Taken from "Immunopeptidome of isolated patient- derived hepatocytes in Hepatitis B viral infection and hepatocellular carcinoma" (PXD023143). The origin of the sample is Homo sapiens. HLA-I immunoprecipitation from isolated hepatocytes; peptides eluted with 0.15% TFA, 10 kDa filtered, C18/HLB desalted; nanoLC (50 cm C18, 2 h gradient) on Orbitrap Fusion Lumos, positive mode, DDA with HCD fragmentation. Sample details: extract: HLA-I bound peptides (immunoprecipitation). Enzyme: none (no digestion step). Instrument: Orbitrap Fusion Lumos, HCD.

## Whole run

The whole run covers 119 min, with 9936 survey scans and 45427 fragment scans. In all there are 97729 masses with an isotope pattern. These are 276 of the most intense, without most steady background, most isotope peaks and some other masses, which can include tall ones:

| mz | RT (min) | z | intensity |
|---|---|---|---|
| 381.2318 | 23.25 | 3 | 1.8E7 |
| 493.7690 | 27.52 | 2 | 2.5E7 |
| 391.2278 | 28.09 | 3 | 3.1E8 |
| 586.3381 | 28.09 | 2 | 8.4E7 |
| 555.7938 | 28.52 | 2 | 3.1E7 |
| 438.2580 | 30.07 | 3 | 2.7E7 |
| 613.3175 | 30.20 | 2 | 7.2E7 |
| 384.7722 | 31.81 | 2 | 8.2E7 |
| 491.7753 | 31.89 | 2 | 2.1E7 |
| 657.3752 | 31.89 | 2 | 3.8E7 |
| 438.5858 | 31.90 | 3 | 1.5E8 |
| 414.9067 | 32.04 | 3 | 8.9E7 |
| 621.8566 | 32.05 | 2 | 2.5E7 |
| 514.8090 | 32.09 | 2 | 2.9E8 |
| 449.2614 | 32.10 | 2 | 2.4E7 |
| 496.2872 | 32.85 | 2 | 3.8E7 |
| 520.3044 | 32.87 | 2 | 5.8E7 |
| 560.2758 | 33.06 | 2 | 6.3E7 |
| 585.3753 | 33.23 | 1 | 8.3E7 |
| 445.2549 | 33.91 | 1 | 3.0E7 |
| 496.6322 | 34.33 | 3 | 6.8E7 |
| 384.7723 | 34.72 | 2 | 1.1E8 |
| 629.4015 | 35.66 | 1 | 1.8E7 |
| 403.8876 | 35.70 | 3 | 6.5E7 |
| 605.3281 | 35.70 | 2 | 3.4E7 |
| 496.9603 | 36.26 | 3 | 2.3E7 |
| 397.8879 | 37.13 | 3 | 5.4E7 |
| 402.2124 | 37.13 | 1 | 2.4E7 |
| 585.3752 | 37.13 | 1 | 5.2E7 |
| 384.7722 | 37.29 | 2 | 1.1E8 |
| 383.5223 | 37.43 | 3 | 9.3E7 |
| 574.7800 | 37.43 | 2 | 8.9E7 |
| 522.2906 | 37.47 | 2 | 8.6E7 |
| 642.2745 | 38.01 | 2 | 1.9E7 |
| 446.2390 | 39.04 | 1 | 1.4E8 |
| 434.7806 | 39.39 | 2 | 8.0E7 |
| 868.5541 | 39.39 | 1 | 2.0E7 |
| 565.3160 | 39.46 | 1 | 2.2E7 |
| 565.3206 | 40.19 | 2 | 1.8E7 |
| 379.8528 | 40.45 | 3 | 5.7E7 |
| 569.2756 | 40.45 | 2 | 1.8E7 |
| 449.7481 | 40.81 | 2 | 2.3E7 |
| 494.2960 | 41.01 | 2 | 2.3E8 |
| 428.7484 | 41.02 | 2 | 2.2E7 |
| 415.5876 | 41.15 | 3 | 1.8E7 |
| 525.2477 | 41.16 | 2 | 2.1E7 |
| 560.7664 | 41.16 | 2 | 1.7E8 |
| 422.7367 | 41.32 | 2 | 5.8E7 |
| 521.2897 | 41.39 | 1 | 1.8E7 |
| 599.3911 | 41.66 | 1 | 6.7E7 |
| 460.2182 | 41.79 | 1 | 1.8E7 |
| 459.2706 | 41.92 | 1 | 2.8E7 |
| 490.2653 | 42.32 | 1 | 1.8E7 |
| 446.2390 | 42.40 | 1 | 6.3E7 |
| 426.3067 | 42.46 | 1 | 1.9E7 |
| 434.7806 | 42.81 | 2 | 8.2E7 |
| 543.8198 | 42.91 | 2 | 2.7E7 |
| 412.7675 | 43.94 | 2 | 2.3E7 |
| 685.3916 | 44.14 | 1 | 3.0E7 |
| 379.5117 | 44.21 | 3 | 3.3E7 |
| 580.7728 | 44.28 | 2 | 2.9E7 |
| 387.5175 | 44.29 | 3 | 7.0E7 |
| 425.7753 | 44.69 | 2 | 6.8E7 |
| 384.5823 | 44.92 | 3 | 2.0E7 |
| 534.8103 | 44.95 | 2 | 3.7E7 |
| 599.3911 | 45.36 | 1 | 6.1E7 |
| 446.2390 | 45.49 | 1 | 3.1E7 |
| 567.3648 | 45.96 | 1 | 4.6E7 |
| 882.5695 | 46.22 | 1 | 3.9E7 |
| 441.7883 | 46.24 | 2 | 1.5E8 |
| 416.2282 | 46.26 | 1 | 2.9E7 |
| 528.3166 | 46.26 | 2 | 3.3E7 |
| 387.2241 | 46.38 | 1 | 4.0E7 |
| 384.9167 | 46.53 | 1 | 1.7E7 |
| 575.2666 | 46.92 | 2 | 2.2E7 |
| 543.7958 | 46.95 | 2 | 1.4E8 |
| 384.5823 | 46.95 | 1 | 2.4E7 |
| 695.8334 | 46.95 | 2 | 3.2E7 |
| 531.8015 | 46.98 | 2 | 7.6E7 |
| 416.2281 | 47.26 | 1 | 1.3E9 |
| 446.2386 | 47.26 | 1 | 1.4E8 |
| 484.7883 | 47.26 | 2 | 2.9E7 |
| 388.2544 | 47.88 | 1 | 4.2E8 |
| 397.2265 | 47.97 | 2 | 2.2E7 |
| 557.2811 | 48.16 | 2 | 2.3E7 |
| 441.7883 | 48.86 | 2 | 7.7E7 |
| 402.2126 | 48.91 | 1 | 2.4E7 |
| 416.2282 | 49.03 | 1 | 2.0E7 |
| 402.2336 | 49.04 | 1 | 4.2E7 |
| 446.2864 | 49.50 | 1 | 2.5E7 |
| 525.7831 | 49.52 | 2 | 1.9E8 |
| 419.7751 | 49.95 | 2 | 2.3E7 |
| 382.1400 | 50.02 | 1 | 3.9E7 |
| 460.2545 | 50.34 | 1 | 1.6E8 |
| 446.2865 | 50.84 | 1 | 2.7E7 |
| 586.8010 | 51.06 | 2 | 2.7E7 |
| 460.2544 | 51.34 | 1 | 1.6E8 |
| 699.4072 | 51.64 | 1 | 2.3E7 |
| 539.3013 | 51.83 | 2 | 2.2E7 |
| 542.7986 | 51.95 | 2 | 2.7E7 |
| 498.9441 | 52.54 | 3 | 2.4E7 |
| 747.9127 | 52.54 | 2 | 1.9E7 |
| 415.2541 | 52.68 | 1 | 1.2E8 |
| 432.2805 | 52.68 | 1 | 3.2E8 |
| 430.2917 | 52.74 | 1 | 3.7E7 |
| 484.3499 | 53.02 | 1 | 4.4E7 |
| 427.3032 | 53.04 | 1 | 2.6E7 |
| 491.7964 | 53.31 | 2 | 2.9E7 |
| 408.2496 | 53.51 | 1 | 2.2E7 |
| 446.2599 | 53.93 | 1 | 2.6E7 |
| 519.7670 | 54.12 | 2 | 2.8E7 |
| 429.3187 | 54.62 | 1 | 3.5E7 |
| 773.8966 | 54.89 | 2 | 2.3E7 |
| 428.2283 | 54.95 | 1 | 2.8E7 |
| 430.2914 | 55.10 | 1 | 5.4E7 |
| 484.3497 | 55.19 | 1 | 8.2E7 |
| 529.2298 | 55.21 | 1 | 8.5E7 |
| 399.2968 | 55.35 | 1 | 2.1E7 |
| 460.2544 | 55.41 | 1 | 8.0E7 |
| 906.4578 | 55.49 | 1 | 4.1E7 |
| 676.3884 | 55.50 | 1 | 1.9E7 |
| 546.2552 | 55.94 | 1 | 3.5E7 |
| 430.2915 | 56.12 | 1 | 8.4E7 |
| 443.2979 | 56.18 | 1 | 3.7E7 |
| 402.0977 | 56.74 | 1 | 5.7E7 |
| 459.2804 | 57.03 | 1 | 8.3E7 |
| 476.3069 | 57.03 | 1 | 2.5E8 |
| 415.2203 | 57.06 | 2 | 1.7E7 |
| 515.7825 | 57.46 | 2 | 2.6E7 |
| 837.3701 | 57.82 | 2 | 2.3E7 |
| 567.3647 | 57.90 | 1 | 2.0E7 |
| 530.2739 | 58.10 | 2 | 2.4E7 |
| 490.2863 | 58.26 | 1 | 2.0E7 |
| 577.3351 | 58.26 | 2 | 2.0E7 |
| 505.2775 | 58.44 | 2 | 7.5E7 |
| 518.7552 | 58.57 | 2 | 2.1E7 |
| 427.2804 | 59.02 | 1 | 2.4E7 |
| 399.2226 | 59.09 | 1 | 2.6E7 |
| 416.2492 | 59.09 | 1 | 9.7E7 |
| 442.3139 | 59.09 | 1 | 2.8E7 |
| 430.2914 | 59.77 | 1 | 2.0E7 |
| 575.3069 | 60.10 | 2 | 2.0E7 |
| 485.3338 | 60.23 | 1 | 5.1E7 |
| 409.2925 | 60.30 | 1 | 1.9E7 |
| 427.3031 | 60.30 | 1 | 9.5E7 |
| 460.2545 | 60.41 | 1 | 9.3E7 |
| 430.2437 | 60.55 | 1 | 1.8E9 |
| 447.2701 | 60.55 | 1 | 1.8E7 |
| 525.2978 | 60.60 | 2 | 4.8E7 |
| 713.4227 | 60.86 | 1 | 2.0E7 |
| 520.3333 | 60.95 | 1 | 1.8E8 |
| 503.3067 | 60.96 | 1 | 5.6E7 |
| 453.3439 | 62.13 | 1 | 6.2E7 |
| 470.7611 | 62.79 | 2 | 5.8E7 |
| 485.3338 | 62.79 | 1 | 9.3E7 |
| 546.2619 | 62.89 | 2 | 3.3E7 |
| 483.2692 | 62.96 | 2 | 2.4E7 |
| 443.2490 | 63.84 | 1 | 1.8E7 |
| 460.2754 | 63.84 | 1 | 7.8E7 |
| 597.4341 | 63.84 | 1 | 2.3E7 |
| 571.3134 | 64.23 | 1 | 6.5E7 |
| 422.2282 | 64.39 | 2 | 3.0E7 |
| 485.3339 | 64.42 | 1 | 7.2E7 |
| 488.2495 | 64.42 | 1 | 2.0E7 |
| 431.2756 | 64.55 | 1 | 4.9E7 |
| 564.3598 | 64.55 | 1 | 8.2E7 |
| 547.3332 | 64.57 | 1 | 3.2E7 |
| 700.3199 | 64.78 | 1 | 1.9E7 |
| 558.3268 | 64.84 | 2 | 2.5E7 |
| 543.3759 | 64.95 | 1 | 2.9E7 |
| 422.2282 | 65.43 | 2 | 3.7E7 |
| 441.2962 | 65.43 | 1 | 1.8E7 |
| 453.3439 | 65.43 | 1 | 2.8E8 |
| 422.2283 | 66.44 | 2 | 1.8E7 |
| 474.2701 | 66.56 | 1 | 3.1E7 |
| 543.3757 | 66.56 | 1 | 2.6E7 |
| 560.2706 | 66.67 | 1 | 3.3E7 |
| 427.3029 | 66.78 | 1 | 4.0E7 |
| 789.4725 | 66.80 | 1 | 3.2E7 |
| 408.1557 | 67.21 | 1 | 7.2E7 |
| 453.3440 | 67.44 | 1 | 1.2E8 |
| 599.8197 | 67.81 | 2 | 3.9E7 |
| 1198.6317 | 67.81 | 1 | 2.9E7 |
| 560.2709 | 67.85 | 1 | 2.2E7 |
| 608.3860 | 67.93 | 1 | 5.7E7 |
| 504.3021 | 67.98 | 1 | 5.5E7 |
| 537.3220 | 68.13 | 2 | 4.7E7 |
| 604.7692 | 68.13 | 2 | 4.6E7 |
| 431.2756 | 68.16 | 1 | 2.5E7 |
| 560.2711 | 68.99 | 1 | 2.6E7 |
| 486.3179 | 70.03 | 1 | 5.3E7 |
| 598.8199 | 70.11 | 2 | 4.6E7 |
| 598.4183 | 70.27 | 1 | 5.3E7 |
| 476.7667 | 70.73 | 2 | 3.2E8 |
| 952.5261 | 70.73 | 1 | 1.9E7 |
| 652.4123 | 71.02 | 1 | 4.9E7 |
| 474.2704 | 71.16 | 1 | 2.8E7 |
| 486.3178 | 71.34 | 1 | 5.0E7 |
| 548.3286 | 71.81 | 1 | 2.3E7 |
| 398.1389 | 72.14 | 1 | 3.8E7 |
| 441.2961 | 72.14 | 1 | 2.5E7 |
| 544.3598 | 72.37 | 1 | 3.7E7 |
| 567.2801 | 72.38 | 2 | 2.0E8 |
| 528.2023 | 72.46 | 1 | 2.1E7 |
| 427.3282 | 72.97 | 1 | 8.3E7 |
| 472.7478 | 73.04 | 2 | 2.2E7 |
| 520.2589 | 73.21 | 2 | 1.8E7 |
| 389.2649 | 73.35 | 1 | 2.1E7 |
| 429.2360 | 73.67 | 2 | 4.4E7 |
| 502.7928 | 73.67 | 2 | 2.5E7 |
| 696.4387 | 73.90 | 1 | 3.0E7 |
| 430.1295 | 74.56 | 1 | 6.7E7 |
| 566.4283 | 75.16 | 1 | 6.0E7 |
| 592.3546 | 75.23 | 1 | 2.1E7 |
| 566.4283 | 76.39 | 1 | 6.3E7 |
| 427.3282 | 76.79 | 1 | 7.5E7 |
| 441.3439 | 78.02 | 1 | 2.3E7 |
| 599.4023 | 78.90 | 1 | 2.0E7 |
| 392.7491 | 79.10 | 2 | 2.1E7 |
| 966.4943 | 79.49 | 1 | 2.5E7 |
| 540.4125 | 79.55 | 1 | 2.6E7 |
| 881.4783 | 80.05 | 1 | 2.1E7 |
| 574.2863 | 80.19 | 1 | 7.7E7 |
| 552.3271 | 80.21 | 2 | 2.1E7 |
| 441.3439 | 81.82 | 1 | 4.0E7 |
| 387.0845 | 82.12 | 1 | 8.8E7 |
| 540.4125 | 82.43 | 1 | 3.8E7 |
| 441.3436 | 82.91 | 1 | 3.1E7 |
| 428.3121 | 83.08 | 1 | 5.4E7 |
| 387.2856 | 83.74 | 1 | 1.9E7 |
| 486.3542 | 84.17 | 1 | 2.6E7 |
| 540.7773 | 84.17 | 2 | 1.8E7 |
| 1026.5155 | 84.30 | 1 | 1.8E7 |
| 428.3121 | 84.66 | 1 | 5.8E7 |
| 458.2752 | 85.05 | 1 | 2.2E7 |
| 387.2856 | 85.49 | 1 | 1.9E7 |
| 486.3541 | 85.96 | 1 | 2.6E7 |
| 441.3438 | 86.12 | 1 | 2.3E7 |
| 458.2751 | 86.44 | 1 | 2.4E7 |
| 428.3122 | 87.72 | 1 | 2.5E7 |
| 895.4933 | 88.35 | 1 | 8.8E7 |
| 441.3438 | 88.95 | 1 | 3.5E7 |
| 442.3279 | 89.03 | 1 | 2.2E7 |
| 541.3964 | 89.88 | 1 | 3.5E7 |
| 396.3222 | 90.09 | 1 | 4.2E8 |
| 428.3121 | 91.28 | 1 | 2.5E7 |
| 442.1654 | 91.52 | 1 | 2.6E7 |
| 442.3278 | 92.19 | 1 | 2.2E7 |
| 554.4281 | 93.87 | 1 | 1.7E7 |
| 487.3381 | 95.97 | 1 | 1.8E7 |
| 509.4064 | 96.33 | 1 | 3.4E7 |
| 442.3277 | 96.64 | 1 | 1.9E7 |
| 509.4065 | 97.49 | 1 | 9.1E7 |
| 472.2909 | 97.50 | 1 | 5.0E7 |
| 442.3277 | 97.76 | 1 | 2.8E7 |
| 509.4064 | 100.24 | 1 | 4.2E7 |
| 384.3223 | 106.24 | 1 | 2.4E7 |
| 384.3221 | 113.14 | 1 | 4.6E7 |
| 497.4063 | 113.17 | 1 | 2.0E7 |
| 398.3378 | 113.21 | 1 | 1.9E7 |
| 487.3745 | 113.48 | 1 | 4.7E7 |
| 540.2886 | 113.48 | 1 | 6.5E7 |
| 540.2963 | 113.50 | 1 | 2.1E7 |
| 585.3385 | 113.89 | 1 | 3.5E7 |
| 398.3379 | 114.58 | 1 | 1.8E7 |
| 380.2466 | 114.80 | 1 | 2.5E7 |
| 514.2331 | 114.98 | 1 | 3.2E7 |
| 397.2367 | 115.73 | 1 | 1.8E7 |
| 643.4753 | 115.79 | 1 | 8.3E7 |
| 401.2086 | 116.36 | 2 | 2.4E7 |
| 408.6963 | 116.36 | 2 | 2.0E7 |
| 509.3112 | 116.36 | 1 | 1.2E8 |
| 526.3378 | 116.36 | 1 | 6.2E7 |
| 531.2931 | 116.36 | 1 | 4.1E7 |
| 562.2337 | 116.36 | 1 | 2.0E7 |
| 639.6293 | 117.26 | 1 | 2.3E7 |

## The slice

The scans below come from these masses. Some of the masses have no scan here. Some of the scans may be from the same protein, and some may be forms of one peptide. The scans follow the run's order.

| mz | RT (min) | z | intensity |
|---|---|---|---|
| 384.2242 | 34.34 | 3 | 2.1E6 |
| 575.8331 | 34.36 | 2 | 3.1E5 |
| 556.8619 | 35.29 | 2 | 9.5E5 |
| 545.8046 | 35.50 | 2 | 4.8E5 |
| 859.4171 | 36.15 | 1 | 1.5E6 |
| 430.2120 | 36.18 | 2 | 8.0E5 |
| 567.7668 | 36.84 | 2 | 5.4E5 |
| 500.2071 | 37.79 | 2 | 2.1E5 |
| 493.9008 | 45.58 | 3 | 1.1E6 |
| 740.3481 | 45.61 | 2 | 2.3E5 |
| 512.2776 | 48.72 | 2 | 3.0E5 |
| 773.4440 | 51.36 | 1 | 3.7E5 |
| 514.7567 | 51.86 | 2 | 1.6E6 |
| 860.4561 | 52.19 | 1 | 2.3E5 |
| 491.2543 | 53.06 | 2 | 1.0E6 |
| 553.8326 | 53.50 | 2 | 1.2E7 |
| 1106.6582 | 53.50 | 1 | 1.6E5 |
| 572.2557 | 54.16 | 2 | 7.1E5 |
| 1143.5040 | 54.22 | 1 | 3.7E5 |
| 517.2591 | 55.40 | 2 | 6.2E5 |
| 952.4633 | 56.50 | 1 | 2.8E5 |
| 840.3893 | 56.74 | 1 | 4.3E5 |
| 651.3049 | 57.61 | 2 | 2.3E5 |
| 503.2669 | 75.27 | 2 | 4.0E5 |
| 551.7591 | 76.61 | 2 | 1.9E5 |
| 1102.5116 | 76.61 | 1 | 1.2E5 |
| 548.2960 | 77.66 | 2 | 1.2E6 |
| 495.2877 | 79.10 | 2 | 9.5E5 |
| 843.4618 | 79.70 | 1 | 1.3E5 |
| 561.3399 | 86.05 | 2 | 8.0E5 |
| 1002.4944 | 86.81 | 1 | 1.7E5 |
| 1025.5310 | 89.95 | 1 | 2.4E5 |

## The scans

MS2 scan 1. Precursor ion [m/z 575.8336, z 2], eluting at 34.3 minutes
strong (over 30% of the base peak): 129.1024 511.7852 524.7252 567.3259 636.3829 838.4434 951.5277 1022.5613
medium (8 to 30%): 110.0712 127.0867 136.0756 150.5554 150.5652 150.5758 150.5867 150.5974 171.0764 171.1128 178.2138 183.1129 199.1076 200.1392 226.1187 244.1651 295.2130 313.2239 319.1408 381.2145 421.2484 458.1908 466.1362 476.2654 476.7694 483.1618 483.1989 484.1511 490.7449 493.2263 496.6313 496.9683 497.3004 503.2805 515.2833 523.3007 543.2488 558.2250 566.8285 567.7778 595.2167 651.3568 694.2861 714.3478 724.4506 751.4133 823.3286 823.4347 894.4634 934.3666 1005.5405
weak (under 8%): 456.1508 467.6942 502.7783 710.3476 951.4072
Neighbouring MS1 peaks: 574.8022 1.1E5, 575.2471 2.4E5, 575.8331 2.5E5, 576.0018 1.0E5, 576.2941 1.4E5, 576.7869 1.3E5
Fragment assignments: 523.3007 [y4]; 636.3829 [y5]; 751.4133 [y6]; 838.4434 [y7]; 951.5277 [y8]; 476.2654 [y8++]; 1022.5613 [y9]; 511.7852 [y9++]; 200.1392 [b2]; 313.2239 [b3]; 515.2833 [b5]; 421.2484 [b8++]; 502.7783 [b9++]; 129.1024 [y1-H2O]; 1005.5405 [y9-NH3]; 183.1129 [b2-NH3]; 295.2130 [b3-H2O]; 566.8285 [parent-H2O++]; 171.1128 [int(LG)]; 136.0756 [Imm-Y]; 503.2805 [b9++ 13C]
Proposed peptides:
#1 KALSDLGRYK: 99%
Protein: Zinc finger CCCH domain-containing protein 7A (ZC3H7A, Q8IWR0)

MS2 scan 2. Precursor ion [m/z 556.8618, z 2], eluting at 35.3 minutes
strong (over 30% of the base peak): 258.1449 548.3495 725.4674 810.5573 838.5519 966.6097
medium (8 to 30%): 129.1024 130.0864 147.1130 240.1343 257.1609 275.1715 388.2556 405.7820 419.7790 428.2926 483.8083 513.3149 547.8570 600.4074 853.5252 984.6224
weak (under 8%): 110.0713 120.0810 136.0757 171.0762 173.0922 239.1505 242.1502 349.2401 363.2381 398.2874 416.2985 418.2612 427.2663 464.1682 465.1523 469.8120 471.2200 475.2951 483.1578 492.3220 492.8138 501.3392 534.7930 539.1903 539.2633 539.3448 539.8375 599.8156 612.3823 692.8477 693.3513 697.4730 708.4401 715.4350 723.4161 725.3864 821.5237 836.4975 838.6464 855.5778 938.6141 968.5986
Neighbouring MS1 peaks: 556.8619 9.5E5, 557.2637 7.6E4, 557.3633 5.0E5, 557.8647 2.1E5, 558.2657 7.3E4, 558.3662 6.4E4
Fragment assignments: 147.1130 [y1]; 275.1715 [y2]; 388.2556 [y3]; 501.3392 [y4]; 600.4074 [y5]; 715.4350 [y6]; 984.6224 [y8]; 492.8138 [y8++]; 398.2874 [b3]; 513.3149 [b4]; 257.1609 [b4++]; 612.3823 [b5]; 725.4674 [b6]; 363.2381 [b6++]; 838.5519 [b7]; 419.7790 [b7++]; 966.6097 [b8]; 483.8083 [b8++]; 129.1024 [y1-H2O]; 130.0864 [y1-NH3]; 258.1449 [y2-NH3]; 853.5252 [y7-H2O]; 427.2663 [y7-H2O++]; 708.4401 [b6-NH3]; 821.5237 [b7-NH3]; 475.2951 [b8-NH3++]; 697.4730 [a6]; 810.5573 [a7]; 938.6141 [a8]; 547.8570 [parent-H2O++]; 548.3495 [parent-NH3++]; 242.1502 [int(IQ)]
Proposed peptides:
#1 KIRDVLIQK: 99%
Protein: Protein IMPACT (IMPACT, Q9P2X3)

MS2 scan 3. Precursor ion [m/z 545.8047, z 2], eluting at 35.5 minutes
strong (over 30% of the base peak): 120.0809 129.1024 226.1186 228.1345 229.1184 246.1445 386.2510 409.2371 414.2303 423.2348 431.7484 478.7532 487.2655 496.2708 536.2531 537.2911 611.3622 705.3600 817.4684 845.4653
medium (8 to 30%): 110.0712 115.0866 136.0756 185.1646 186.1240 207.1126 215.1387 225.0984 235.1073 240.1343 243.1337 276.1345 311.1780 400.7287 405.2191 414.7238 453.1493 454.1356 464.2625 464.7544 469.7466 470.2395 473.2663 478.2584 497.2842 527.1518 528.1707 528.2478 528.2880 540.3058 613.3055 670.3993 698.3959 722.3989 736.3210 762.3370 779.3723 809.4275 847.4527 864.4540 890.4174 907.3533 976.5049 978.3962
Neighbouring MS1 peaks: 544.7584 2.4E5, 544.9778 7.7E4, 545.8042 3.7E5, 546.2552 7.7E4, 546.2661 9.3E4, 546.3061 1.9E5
Fragment assignments: 246.1445 [y2]; 705.3600 [y6]; 386.2510 [b3]; 611.3622 [b5]; 698.3959 [b6]; 845.4653 [b7]; 423.2348 [b7++]; 487.2655 [b8++]; 228.1345 [y2-H2O]; 229.1184 [y2-NH3]; 414.2303 [b7-H2O++]; 414.7238 [b7-NH3++]; 478.2584 [b8-H2O++]; 478.7532 [b8-NH3++]; 670.3993 [a6]; 817.4684 [a7]; 537.2911 [parent-NH3++]; 120.0809 [Imm-F]
Proposed peptides:
#1 RTKPQSFQV: 80%
#2 none of these: 20%
Protein: Symplekin (SYMPK, Q92797), if the peptide is right

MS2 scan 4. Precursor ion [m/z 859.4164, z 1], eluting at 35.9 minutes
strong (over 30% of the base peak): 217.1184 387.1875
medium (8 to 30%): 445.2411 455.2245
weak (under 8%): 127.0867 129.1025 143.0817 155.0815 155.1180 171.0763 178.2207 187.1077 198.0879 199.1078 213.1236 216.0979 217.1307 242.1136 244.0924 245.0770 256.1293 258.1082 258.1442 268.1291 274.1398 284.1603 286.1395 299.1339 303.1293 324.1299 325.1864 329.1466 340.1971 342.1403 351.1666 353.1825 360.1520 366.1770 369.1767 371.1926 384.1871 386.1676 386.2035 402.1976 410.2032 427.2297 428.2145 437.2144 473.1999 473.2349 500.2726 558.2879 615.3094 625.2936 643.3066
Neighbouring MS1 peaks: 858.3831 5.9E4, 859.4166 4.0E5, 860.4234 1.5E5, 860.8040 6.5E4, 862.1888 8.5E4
Fragment assignments: 187.1077 [y2]; 274.1398 [y3]; 402.1976 [y4]; 473.2349 [y5]; 199.1078 [b2]; 286.1395 [b3]; 387.1875 [b4]; 256.1293 [y3-H2O]; 384.1871 [y4-H2O]; 455.2245 [y5-H2O]; 643.3066 [y7-H2O]; 369.1767 [b4-H2O]; 258.1442 [a3]; 198.0879 [int(QS-H2O)]; 216.0979 [int(QS)]
Proposed peptides:
#1 TPSTAQSPA: 95%
Protein: Protein CLEC16A (CLEC16A, Q2KHT3)

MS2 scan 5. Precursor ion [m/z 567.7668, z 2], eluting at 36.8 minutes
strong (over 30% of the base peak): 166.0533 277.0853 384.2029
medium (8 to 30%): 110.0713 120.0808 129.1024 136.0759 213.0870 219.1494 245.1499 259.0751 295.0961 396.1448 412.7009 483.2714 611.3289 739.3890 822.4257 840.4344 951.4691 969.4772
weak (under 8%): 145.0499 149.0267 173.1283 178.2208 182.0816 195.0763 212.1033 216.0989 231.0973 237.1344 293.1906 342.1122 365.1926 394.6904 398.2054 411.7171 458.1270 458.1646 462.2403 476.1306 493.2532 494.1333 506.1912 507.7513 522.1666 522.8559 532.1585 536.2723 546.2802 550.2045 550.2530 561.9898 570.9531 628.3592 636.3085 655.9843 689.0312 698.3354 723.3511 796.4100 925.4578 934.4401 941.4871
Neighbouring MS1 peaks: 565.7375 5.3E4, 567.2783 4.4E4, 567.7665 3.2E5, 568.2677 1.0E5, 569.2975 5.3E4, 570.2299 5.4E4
Fragment assignments: 166.0533 [y1]; 295.0961 [y2]; 396.1448 [y3]; 384.2029 [b3]; 483.2714 [b4]; 611.3289 [b5]; 739.3890 [b6]; 840.4344 [b7]; 969.4772 [b8]; 231.0973 [y2-CH4SO]; 277.0853 [y2-H2O]; 506.1912 [y4-H2O]; 822.4257 [b7-H2O]; 411.7171 [b7-H2O++]; 951.4691 [b8-H2O]; 219.1494 [a2]; 941.4871 [a8]; 237.1344 [int(HV)]; 365.1926 [int(HVQ)]; 493.2532 [int(HVQQ)]; 110.0713 [Imm-H]; 120.0808 [Imm-F]
Proposed peptides:
#1 VFHVQQTEM[Oxidation]: 99%
Protein: Signal-regulatory protein delta (SIRPD, Q9H106)

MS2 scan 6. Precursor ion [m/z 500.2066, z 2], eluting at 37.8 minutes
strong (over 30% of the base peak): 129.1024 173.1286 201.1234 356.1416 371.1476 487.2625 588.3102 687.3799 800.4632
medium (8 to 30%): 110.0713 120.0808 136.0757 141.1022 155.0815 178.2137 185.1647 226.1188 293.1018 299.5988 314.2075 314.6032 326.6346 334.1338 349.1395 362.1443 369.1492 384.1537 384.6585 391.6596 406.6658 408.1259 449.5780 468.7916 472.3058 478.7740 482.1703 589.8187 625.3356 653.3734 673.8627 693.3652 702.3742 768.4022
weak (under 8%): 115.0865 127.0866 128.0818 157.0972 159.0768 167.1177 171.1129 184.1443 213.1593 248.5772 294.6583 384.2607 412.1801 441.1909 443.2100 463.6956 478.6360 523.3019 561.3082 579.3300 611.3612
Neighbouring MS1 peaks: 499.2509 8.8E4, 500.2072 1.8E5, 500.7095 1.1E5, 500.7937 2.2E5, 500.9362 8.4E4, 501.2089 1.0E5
Fragment assignments: none
Proposed peptides: unidentified

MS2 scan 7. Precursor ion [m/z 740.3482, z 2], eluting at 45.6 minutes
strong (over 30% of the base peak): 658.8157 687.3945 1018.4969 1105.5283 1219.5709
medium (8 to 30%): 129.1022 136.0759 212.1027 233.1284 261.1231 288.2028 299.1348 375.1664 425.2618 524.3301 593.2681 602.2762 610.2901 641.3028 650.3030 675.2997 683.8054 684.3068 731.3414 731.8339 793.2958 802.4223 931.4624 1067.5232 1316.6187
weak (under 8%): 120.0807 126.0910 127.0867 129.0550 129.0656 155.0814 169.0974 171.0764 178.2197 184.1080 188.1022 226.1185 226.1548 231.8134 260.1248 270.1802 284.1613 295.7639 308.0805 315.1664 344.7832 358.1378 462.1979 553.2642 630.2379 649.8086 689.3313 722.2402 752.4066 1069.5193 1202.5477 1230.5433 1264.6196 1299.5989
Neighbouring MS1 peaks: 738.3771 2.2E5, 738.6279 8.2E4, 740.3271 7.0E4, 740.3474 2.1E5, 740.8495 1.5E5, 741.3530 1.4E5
Fragment assignments: 288.2028 [y2]; 425.2618 [y3]; 524.3301 [y4]; 687.3945 [y5]; 802.4223 [y6]; 931.4624 [y7]; 1018.4969 [y8]; 1105.5283 [y9]; 553.2642 [y9++]; 1219.5709 [y10]; 610.2901 [y10++]; 1316.6187 [y11]; 658.8157 [y11++]; 261.1231 [b2]; 375.1664 [b3]; 462.1979 [b4]; 793.2958 [b7]; 1202.5477 [y10-NH3]; 1299.5989 [y11-NH3]; 649.8086 [y11-H2O++]; 650.3030 [y11-NH3++]; 358.1378 [b3-NH3]; 233.1284 [a2]; 731.3414 [parent-H2O++]; 731.8339 [parent-NH3++]; 184.1080 [int(PN-CO)]; 212.1027 [int(PN)]; 299.1348 [int(PNS)]; 630.2379 [int(PNSSED)]; 136.0759 [Imm-Y]
Proposed peptides:
#1 YPNSSEDYVHRI: 99%
Protein: Probable ATP-dependent RNA helicase DDX17 (DDX17, Q92841)

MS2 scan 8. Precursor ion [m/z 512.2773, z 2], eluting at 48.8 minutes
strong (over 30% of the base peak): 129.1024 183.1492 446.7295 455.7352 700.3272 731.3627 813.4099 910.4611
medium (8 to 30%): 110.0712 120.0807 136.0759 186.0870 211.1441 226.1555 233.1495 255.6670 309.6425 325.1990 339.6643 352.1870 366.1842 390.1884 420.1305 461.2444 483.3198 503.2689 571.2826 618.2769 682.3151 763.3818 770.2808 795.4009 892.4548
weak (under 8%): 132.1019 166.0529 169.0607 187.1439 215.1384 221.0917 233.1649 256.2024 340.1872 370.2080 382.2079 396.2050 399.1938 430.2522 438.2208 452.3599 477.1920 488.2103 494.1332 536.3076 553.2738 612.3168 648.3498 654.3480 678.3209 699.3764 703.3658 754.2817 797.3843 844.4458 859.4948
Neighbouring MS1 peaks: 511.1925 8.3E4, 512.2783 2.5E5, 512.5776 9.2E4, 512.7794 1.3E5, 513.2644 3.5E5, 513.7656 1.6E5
Fragment assignments: 132.1019 [y1]; 233.1495 [y2]; 370.2080 [y3]; 571.2826 [y5]; 700.3272 [y6]; 813.4099 [y7]; 910.4611 [y8]; 455.7352 [y8++]; 211.1441 [b2]; 654.3480 [b6]; 396.2050 [b7++]; 892.4548 [b8]; 446.7295 [b8++]; 215.1384 [y2-H2O]; 553.2738 [y5-H2O]; 682.3151 [y6-H2O]; 795.4009 [y7-H2O]; 438.2208 [b8-NH3++]; 183.1492 [a2]; 503.2689 [parent-H2O++]; 340.1872 [int(PLE)]; 678.3209 [int(PLESNH)]; 110.0712 [Imm-H]
Proposed peptides:
#1 IPLESNHTI: 99%
Protein: Vascular endothelial growth factor receptor 2 (KDR, P35968)

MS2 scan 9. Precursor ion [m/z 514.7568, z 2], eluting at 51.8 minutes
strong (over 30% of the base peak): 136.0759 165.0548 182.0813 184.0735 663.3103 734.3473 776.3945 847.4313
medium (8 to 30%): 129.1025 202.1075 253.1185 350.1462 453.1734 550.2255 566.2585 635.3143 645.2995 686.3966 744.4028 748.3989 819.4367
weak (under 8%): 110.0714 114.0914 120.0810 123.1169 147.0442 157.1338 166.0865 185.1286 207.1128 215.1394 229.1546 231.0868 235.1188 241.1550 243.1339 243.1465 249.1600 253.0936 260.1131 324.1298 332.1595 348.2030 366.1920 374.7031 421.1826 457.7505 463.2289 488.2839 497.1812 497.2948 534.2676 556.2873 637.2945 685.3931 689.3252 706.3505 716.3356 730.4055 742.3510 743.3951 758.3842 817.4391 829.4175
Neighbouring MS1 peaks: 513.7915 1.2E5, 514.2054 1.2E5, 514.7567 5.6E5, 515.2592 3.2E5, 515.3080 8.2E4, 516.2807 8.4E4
Fragment assignments: 182.0813 [y1]; 253.1185 [y2]; 348.2030 [b3]; 463.2289 [b4]; 534.2676 [b5]; 663.3103 [b6]; 332.1595 [b6++]; 776.3945 [b7]; 847.4313 [b8]; 645.2995 [b6-H2O]; 758.3842 [b7-H2O]; 829.4175 [b8-H2O]; 635.3143 [a6]; 748.3989 [a7]; 819.4367 [a8]; 157.1338 [int(LA-CO)]; 185.1286 [int(LA)]; 215.1394 [int(EL-CO)]; 235.1188 [int(PH)]; 243.1339 [int(EL)]; 253.0936 [int(HD)]; 324.1298 [int(HDA)]; 350.1462 [int(PHD)]; 421.1826 [int(PHDA)]; 453.1734 [int(HDAE)]; 550.2255 [int(PHDAE)]; 110.0714 [Imm-H]; 136.0759 [Imm-Y]
Proposed peptides:
#1 LPHDAELAY: 99%
Protein: Zinc finger SWIM domain-containing protein 6 (ZSWIM6, Q9HCJ5)

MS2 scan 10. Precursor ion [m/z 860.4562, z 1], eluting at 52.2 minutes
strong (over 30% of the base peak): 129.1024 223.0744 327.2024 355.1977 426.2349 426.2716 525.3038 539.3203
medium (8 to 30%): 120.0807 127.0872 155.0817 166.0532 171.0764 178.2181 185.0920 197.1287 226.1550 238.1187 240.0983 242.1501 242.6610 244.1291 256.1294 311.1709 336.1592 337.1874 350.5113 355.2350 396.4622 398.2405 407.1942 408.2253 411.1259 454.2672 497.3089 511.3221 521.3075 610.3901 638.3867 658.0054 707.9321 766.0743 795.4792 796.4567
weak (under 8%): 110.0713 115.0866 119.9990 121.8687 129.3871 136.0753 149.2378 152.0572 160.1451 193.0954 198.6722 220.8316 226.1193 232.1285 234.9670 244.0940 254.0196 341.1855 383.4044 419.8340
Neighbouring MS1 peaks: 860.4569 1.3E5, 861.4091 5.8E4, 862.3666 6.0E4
Fragment assignments: 166.0532 [y1]; 223.0744 [y2]; 336.1592 [y3]; 407.1942 [y4]; 197.1287 [b2]; 355.1977 [b4]; 454.2672 [b5]; 525.3038 [b6]; 638.3867 [b7]; 337.1874 [b4-H2O]; 327.2024 [a4]; 426.2716 [a5]; 497.3089 [a6]; 610.3901 [a7]; 796.4567 [parent-CH4SO]; 238.1187 [int(PSA-H2O)]; 242.1501 [int(AVA)]; 256.1294 [int(PSA)]; 355.2350 [int(AVAL)]; 426.2349 [int(PSAVA)]; 539.3203 [int(PSAVAL)]
Proposed peptides:
#1 VPSAVALGM[Oxidation]: 90%
#2 LSPGVALGM[Oxidation]: 5%
The fragments do not clearly separate these candidates.
Protein: Protein unc-93 homolog B1 (UNC93B1, Q9H1C4)

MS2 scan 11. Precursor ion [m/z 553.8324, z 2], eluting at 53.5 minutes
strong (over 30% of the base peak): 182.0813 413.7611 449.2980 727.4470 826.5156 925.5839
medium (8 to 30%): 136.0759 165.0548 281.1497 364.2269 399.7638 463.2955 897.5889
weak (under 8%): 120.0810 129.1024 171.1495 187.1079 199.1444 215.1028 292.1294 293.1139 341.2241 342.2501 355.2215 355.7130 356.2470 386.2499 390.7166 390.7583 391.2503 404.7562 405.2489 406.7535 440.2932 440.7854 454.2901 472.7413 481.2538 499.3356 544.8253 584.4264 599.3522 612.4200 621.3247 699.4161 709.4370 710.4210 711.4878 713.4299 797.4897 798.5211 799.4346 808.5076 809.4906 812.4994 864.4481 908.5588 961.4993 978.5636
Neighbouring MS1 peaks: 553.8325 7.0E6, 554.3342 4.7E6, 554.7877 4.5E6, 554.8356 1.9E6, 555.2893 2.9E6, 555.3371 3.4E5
Fragment assignments: 182.0813 [y1]; 281.1497 [y2]; 978.5636 [y8]; 386.2499 [b3]; 499.3356 [b4]; 612.4200 [b5]; 727.4470 [b6]; 364.2269 [b6++]; 826.5156 [b7]; 413.7611 [b7++]; 925.5839 [b8]; 463.2955 [b8++]; 709.4370 [b6-H2O]; 710.4210 [b6-NH3]; 355.2215 [b6-H2O++]; 355.7130 [b6-NH3++]; 808.5076 [b7-H2O]; 809.4906 [b7-NH3]; 404.7562 [b7-H2O++]; 405.2489 [b7-NH3++]; 908.5588 [b8-NH3]; 454.2901 [b8-H2O++]; 584.4264 [a5]; 798.5211 [a7]; 897.5889 [a8]; 544.8253 [parent-H2O++]; 171.1495 [int(VV-CO)]; 187.1079 [int(DV-CO)]; 199.1444 [int(VV)]; 215.1028 [int(DV)]; 136.0759 [Imm-Y]
Proposed peptides:
#1 KTRIIDVVY: 99%
Protein: Small ribosomal subunit protein eS8 (RPS8, P62241)
Another precursor seems to contribute: FPDKPITQY (2+, m/z 554.79): 621.3247 [y5]; 799.4346 [b7]; 864.4481 [y7]; 961.4993 [y8]

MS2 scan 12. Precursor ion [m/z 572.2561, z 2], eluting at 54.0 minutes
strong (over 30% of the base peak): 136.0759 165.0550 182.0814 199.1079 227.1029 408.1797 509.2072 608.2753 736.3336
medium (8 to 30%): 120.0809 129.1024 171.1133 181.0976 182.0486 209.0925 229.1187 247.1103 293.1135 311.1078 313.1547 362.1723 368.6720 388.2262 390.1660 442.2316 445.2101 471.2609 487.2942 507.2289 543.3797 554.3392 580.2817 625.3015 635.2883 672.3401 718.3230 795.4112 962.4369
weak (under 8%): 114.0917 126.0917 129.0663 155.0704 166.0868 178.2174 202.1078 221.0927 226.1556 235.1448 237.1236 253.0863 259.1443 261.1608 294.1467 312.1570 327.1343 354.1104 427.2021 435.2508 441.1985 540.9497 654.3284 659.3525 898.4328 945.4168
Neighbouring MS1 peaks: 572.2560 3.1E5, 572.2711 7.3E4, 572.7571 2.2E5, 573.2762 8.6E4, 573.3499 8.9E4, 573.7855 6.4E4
Fragment assignments: 182.0814 [y1]; 408.1797 [y3]; 199.1079 [b2]; 362.1723 [b3]; 509.2072 [b4]; 608.2753 [b5]; 736.3336 [b6]; 962.4369 [b8]; 293.1135 [y2-H2O]; 390.1660 [y3-H2O]; 181.0976 [b2-H2O]; 445.2101 [b4-CH4SO]; 672.3401 [b6-CH4SO]; 718.3230 [b6-H2O]; 898.4328 [b8-CH4SO]; 171.1133 [a2]; 580.2817 [a5]; 209.0925 [int(PE-H2O)]; 227.1029 [int(PE)]; 247.1103 [int(M[Oxidation]V)]; 311.1078 [int(YM[Oxidation])]; 507.2289 [int(PYM[Oxidation]V)]; 635.2883 [int(PYM[Oxidation]VQ)]; 136.0759 [Imm-Y]
Proposed peptides:
#1 TPYM[Oxidation]VQPEY: 99%
Protein: LIM domain-binding protein 2 (LDB2, O43679)

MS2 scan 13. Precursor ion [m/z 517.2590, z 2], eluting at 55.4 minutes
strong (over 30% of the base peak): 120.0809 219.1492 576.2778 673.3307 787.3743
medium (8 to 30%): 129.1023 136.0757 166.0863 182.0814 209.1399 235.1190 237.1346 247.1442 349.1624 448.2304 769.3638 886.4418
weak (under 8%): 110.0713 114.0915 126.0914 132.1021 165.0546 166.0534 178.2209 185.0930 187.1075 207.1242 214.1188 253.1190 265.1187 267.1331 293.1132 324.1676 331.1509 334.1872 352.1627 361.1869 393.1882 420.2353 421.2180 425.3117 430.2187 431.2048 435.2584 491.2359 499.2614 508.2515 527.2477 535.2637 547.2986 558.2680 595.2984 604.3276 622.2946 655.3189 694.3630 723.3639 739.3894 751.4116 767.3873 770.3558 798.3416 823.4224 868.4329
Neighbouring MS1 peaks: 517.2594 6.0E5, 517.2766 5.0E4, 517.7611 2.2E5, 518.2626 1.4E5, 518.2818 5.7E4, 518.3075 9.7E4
Fragment assignments: 166.0863 [y1]; 253.1190 [y2]; 576.2778 [y5]; 673.3307 [y6]; 787.3743 [y7]; 886.4418 [y8]; 247.1442 [b2]; 361.1869 [b3]; 595.2984 [b5]; 694.3630 [b6]; 868.4329 [b8]; 558.2680 [y5-H2O]; 655.3189 [y6-H2O]; 769.3638 [y7-H2O]; 219.1492 [a2]; 508.2515 [parent-H2O++]; 187.1075 [int(VS)]; 207.1242 [int(PH-CO)]; 209.1399 [int(HV-CO)]; 214.1188 [int(VN)]; 235.1190 [int(PH)]; 237.1346 [int(HV)]; 324.1676 [int(HVS)]; 334.1872 [int(PHV)]; 349.1624 [int(NPH)]; 421.2180 [int(PHVS)]; 448.2304 [int(VNPH)]; 110.0713 [Imm-H]; 120.0809 [Imm-F]
Proposed peptides:
#1 FVNPHVSSF: 99%
Protein: Serine/threonine-protein kinase VRK3 (VRK3, Q8IV63)

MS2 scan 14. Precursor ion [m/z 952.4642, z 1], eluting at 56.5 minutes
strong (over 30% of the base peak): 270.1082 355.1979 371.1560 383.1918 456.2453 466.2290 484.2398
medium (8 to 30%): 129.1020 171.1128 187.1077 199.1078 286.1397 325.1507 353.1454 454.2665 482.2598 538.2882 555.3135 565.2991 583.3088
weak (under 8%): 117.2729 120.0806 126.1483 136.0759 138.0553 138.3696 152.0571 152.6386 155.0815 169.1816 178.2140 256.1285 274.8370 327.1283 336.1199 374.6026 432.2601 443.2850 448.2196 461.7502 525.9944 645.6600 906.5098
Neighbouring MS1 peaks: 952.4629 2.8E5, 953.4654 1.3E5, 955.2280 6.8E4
Fragment assignments: 199.1078 [b2]; 256.1285 [b3]; 371.1560 [b4]; 484.2398 [b5]; 583.3088 [b6]; 353.1454 [b4-H2O]; 466.2290 [b5-H2O]; 565.2991 [b6-H2O]; 171.1128 [a2]; 456.2453 [a5]; 555.3135 [a6]; 155.0815 [int(PG)]; 187.1077 [int(VS)]; 270.1082 [int(PGD)]; 286.1397 [int(GDI)]; 383.1918 [int(PGDI)]; 482.2598 [int(PGDIV)]; 136.0759 [Imm-Y]
Proposed peptides:
#1 TPGDIVSTY: 99%
Protein: Bromodomain-containing protein 7 (BRD7, Q9NPI1)

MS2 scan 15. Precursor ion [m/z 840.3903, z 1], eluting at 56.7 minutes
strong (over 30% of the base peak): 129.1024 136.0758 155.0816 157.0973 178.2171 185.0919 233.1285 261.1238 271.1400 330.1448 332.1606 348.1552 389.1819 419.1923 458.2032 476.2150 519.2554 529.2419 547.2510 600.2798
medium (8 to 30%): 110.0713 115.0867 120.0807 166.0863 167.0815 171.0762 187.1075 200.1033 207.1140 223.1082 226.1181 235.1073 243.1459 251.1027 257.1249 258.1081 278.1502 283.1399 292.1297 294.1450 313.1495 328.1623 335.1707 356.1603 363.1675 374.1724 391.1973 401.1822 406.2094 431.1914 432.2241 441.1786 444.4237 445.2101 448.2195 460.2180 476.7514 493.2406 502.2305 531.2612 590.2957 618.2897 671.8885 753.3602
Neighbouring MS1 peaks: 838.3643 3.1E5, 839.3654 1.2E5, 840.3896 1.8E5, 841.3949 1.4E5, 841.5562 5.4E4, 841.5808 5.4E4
Fragment assignments: 166.0863 [y1]; 223.1082 [y2]; 294.1450 [y3]; 493.2406 [y6]; 753.3602 [y8]; 185.0919 [b2]; 348.1552 [b3]; 419.1923 [b4]; 476.2150 [b5]; 547.2510 [b6]; 618.2897 [b7]; 401.1822 [b4-H2O]; 458.2032 [b5-H2O]; 529.2419 [b6-H2O]; 600.2798 [b7-H2O]; 157.0973 [a2]; 391.1973 [a4]; 448.2195 [a5]; 519.2554 [a6]; 590.2957 [a7]; 200.1033 [int(AGA)]; 207.1140 [int(YA-CO)]; 233.1285 [int(PY-CO)]; 235.1073 [int(YA)]; 257.1249 [int(GAAG)]; 261.1238 [int(PY)]; 271.1400 [int(AGAA)]; 292.1297 [int(YAG)]; 332.1606 [int(PYA)]; 363.1675 [int(YAGA)]; 389.1819 [int(PYAG)]; 460.2180 [int(PYAGA)]; 120.0807 [Imm-F]; 136.0758 [Imm-Y]
Proposed peptides:
#1 SPYAGAAGF: 99%
Protein: Polypyrimidine tract-binding protein 3 (PTBP3, O95758)

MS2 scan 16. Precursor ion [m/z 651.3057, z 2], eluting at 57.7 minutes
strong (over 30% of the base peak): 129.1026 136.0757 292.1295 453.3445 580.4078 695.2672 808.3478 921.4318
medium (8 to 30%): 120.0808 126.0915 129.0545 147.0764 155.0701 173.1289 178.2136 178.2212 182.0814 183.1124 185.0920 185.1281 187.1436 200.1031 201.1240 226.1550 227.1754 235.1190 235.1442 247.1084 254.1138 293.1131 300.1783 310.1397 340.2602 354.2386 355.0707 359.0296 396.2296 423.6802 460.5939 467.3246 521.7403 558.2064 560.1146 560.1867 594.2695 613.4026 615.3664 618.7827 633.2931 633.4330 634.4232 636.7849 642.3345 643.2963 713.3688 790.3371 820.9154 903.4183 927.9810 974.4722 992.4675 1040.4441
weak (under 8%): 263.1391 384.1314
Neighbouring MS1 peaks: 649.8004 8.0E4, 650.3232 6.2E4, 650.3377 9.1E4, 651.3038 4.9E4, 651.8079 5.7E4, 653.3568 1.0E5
Fragment assignments: 182.0814 [y1]; 310.1397 [y2]; 235.1190 [b2]; 695.2672 [b6]; 808.3478 [b7]; 921.4318 [b8]; 992.4675 [b9]; 292.1295 [y2-H2O]; 293.1131 [y2-NH3]; 790.3371 [b7-H2O]; 903.4183 [b8-H2O]; 558.2064 [int(PSEDE)]; 136.0757 [Imm-Y]
Proposed peptides:
#1 HPSEDEILAQY: 99%
Protein: Huntingtin (HTT, P42858)

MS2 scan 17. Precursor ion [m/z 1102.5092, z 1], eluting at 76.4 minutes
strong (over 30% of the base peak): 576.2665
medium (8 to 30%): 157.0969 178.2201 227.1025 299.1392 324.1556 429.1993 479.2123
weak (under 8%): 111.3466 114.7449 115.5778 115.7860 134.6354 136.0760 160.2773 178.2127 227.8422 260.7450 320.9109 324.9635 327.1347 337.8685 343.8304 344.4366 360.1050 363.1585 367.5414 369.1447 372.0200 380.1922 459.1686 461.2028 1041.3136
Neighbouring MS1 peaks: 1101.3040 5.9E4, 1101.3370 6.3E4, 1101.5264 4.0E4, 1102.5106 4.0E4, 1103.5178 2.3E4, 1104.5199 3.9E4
Fragment assignments: 479.2123 [y4]; 576.2665 [y5]; 327.1347 [b2]; 461.2028 [y4-H2O]; 299.1392 [a2]; 227.1025 [int(PE)]; 324.1556 [int(PPE)]; 136.0760 [Imm-Y]
Proposed peptides:
#1 YYLSPPESF: 90%
Protein: Protein transport protein Sec61 subunit alpha isoform 1 (SEC61A1, P61619)

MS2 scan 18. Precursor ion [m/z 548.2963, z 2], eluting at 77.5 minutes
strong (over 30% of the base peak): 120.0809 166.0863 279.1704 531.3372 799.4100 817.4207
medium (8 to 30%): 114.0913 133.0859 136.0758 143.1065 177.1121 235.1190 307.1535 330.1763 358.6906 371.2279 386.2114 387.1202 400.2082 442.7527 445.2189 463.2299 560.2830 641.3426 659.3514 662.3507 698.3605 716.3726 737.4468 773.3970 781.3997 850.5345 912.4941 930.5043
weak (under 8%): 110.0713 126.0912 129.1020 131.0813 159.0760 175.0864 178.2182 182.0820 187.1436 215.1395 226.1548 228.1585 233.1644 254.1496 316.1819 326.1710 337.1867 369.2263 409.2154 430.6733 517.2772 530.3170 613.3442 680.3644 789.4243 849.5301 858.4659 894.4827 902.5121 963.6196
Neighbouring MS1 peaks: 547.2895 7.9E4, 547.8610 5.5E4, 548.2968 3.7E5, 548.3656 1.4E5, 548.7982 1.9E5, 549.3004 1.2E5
Fragment assignments: 166.0863 [y1]; 279.1704 [y2]; 235.1190 [b2]; 463.2299 [b4]; 560.2830 [b5]; 659.3514 [b6]; 330.1763 [b6++]; 716.3726 [b7]; 358.6906 [b7++]; 817.4207 [b8]; 409.2154 [b8++]; 930.5043 [b9]; 445.2189 [b4-H2O]; 641.3426 [b6-H2O]; 698.3605 [b7-H2O]; 799.4100 [b8-H2O]; 400.2082 [b8-H2O++]; 912.4941 [b9-H2O]; 789.4243 [a8]; 902.5121 [a9]; 131.0813 [int(GT-CO)]; 159.0760 [int(GT)]; 187.1436 [int(TL-CO)]; 215.1395 [int(TL)]; 254.1496 [int(PVG)]; 326.1710 [int(PLD)]; 371.2279 [int(VGTL)]; 110.0713 [Imm-H]; 120.0809 [Imm-F]
Proposed peptides:
#1 HPLDPVGTLF: 99%
Protein: Zinc finger SWIM domain-containing protein 6 (ZSWIM6, Q9HCJ5)

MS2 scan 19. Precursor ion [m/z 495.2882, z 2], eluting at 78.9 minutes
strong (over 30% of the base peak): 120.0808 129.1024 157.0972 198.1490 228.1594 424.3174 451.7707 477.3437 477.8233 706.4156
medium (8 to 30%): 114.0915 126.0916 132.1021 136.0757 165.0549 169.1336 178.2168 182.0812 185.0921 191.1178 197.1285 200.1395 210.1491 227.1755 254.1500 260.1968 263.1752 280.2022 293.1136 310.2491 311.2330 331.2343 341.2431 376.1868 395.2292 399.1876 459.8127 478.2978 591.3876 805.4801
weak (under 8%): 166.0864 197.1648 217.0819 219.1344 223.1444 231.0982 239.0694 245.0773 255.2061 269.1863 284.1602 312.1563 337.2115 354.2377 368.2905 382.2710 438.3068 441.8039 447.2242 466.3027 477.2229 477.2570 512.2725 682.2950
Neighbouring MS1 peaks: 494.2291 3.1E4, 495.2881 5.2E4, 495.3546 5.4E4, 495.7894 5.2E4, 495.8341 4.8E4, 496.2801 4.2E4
Fragment assignments: 132.1021 [y1]; 260.1968 [y2]; 331.2343 [y3]; 478.2978 [y4]; 591.3876 [y5]; 706.4156 [y6]; 805.4801 [y7]; 451.7707 [y8++]; 185.0921 [b2]; 284.1602 [b3]; 399.1876 [b4]; 512.2725 [b5]; 114.0915 [y1-H2O]; 157.0972 [a2]; 312.1563 [int(PVD)]; 376.1868 [int(DIF)]; 447.2242 [int(DIFA)]; 120.0808 [Imm-F]
Proposed peptides:
#1 SPVDIFAKI: 99%
Protein: Parafibromin (CDC73, Q6P1J9)

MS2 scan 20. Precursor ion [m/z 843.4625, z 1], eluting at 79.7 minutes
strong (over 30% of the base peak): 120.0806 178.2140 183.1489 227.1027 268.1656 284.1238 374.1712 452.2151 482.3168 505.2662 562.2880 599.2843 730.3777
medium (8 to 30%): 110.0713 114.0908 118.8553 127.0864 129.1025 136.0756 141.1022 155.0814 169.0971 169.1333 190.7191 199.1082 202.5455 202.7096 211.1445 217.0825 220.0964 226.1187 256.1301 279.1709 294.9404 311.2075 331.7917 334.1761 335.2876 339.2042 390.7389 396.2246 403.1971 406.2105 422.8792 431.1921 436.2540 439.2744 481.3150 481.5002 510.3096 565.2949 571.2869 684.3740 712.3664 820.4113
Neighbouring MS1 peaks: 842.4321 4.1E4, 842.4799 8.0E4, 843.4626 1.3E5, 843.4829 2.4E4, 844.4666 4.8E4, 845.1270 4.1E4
Fragment assignments: 279.1709 [y2]; 505.2662 [y4]; 562.2880 [y5]; 730.3777 [y7]; 211.1445 [b2]; 339.2042 [b4]; 436.2540 [b5]; 565.2949 [b6]; 712.3664 [b7]; 114.0908 [y1-H2O]; 183.1489 [a2]; 311.2075 [a4]; 684.3740 [a7]; 226.1187 [int(PAG)]; 284.1238 [int(GPE)]; 374.1712 [int(PEF)]; 431.1921 [int(GPEF)]; 452.2151 [int(PAGPE)]; 599.2843 [int(PAGPEF)]; 120.0806 [Imm-F]
Proposed peptides:
#1 LPAGPEFL: 99%
Protein: Long-chain fatty acid transport protein 3 (SLC27A3, Q5K4L6)

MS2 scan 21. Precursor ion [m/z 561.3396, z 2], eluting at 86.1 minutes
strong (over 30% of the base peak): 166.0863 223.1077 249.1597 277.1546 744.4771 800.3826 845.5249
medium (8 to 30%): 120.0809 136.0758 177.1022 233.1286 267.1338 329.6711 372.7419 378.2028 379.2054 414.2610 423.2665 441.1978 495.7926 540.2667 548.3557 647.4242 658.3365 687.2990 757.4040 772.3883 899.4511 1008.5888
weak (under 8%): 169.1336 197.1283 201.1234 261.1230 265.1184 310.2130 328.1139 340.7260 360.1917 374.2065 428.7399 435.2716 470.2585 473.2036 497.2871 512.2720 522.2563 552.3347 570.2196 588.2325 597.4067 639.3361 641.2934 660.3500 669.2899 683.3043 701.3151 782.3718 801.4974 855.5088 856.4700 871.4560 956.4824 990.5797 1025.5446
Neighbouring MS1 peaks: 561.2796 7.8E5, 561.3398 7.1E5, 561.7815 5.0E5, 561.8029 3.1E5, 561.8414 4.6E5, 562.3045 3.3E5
Fragment assignments: 166.0863 [y1]; 435.2716 [y3]; 548.3557 [y4]; 647.4242 [y5]; 744.4771 [y6]; 372.7419 [y6++]; 845.5249 [y7]; 423.2665 [y7++]; 1008.5888 [y8]; 277.1546 [b2]; 378.2028 [b3]; 414.2610 [y7-H2O++]; 990.5797 [y8-H2O]; 495.7926 [y8-H2O++]; 360.1917 [b3-H2O]; 249.1597 [a2]; 552.3347 [parent-H2O++]; 169.1336 [int(PV-CO)]; 197.1283 [int(PV)]; 265.1184 [int(YT)]; 310.2130 [int(PVL)]; 120.0809 [Imm-F]; 136.0758 [Imm-Y]
Proposed peptides:
#1 LYTPVLIRF: 99%
Protein: Protein unc-93 homolog B1 (UNC93B1, Q9H1C4)
Another precursor seems to contribute: PYLFHVVTF (2+, m/z 561.80): 261.1230 [b2]; 267.1338 [y2]; 374.2065 [b3]; 658.3365 [b5]; 757.4040 [b6]; 856.4700 [b7]; 1025.5446 [y8]

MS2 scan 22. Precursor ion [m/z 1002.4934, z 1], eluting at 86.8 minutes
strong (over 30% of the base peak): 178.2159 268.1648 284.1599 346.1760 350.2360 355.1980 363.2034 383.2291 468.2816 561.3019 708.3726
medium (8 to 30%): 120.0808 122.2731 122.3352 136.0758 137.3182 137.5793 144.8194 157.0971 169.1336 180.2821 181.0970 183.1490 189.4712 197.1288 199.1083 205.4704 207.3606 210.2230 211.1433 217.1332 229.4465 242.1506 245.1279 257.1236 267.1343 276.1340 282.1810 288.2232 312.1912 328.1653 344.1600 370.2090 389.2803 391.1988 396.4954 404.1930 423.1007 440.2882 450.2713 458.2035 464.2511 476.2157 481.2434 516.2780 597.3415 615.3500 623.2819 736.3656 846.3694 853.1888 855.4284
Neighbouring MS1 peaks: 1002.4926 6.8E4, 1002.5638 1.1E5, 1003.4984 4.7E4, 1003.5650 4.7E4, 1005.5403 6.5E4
Fragment assignments: 267.1343 [y2]; 855.4284 [y8]; 245.1279 [b2]; 346.1760 [b3]; 623.2819 [b6]; 736.3656 [b7]; 217.1332 [a2]; 708.3726 [a7]; 120.0808 [Imm-F]; 136.0758 [Imm-Y]
Proposed peptides:
#1 FPTYGGITF: 90%
Protein: Nuclear factor NF-kappa-B p105 subunit (NFKB1, P19838)

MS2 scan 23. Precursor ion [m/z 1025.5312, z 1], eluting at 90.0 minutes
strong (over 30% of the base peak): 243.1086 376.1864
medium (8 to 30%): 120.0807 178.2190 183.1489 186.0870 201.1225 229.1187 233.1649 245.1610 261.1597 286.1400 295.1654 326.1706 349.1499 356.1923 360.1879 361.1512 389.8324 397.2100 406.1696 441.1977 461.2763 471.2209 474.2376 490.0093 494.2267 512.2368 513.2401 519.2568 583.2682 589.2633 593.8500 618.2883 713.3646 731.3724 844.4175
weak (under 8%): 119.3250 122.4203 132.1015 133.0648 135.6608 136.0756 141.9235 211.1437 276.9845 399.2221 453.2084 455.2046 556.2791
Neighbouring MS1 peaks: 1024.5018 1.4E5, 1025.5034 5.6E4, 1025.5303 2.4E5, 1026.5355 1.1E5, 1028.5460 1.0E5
Fragment assignments: 132.1015 [y1]; 295.1654 [y2]; 261.1597 [b2]; 376.1864 [b3]; 731.3724 [b7]; 713.3646 [b7-H2O]; 233.1649 [a2]; 243.1086 [int(GGQ)]; 286.1400 [int(DLG)]; 349.1499 [int(GQY)]; 356.1923 [int(LGGQ)]; 406.1696 [int(GGQY)]; 120.0807 [Imm-F]; 136.0756 [Imm-Y]
Proposed peptides:
#1 LFDLGGQYL: 55%
#2 IDFGANIYL: 30%
#3 none of these: 15%
The fragments do not clearly separate these candidates.

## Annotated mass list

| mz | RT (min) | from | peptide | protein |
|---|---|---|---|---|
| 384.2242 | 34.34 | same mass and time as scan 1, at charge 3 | KALSDLGRYK | ZC3H7A |
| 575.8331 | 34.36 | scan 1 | KALSDLGRYK | ZC3H7A |
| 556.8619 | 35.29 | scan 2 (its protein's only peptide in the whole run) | KIRDVLIQK | IMPACT (rests on one peptide) |
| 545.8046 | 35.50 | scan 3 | RTKPQSFQV (uncertain) | SYMPK, if the peptide is right |
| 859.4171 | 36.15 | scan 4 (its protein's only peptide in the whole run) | TPSTAQSPA | CLEC16A (rests on one peptide) |
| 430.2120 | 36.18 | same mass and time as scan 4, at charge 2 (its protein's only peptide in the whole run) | TPSTAQSPA | CLEC16A (rests on one peptide) |
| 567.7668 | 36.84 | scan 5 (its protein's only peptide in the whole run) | VFHVQQTEM[Oxidation] | SIRPD (rests on one peptide) |
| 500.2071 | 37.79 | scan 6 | no label | - |
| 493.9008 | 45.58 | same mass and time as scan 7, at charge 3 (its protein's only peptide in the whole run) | YPNSSEDYVHRI | DDX17 (rests on one peptide) |
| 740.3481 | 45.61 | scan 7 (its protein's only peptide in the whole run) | YPNSSEDYVHRI | DDX17 (rests on one peptide) |
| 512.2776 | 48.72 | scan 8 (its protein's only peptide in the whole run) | IPLESNHTI | KDR (rests on one peptide) |
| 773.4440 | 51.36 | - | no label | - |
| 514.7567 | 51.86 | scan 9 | LPHDAELAY | ZSWIM6 |
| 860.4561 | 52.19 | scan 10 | VPSAVALGM[Oxidation] | UNC93B1 |
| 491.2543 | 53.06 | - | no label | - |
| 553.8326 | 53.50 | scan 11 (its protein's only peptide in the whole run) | KTRIIDVVY | RPS8 (rests on one peptide) |
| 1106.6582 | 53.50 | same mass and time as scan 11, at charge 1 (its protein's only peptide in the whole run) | KTRIIDVVY | RPS8 (rests on one peptide) |
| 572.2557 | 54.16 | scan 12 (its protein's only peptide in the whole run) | TPYM[Oxidation]VQPEY | LDB2 (rests on one peptide) |
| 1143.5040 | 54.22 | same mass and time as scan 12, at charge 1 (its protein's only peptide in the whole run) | TPYM[Oxidation]VQPEY | LDB2 (rests on one peptide) |
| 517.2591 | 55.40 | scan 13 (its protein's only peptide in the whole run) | FVNPHVSSF | VRK3 (rests on one peptide) |
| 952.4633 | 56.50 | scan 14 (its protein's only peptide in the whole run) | TPGDIVSTY | BRD7 (rests on one peptide) |
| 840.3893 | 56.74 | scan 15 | SPYAGAAGF | PTBP3 |
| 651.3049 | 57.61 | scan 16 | HPSEDEILAQY | HTT |
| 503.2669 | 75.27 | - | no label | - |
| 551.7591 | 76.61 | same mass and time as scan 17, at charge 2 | YYLSPPESF | SEC61A1 |
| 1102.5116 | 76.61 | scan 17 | YYLSPPESF | SEC61A1 |
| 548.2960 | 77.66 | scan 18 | HPLDPVGTLF | ZSWIM6 |
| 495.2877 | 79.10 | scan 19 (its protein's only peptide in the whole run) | SPVDIFAKI | CDC73 (rests on one peptide) |
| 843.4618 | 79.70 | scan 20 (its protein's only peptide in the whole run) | LPAGPEFL | SLC27A3 (rests on one peptide) |
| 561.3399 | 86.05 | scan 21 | LYTPVLIRF | UNC93B1 |
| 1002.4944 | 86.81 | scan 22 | FPTYGGITF | NFKB1 |
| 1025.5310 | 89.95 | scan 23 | LFDLGGQYL (uncertain) | - |

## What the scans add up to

- Scans 9 and 18: 2 peptides of Zinc finger SWIM domain-containing protein 6 (ZSWIM6, Q9HCJ5). These scans cover residues 631-640 and 778-786 of its 1215 residues.
- Scans 10 and 21: 2 peptides of Protein unc-93 homolog B1 (UNC93B1, Q9H1C4). These scans cover residues 124-132 and 162-170 of its 597 residues.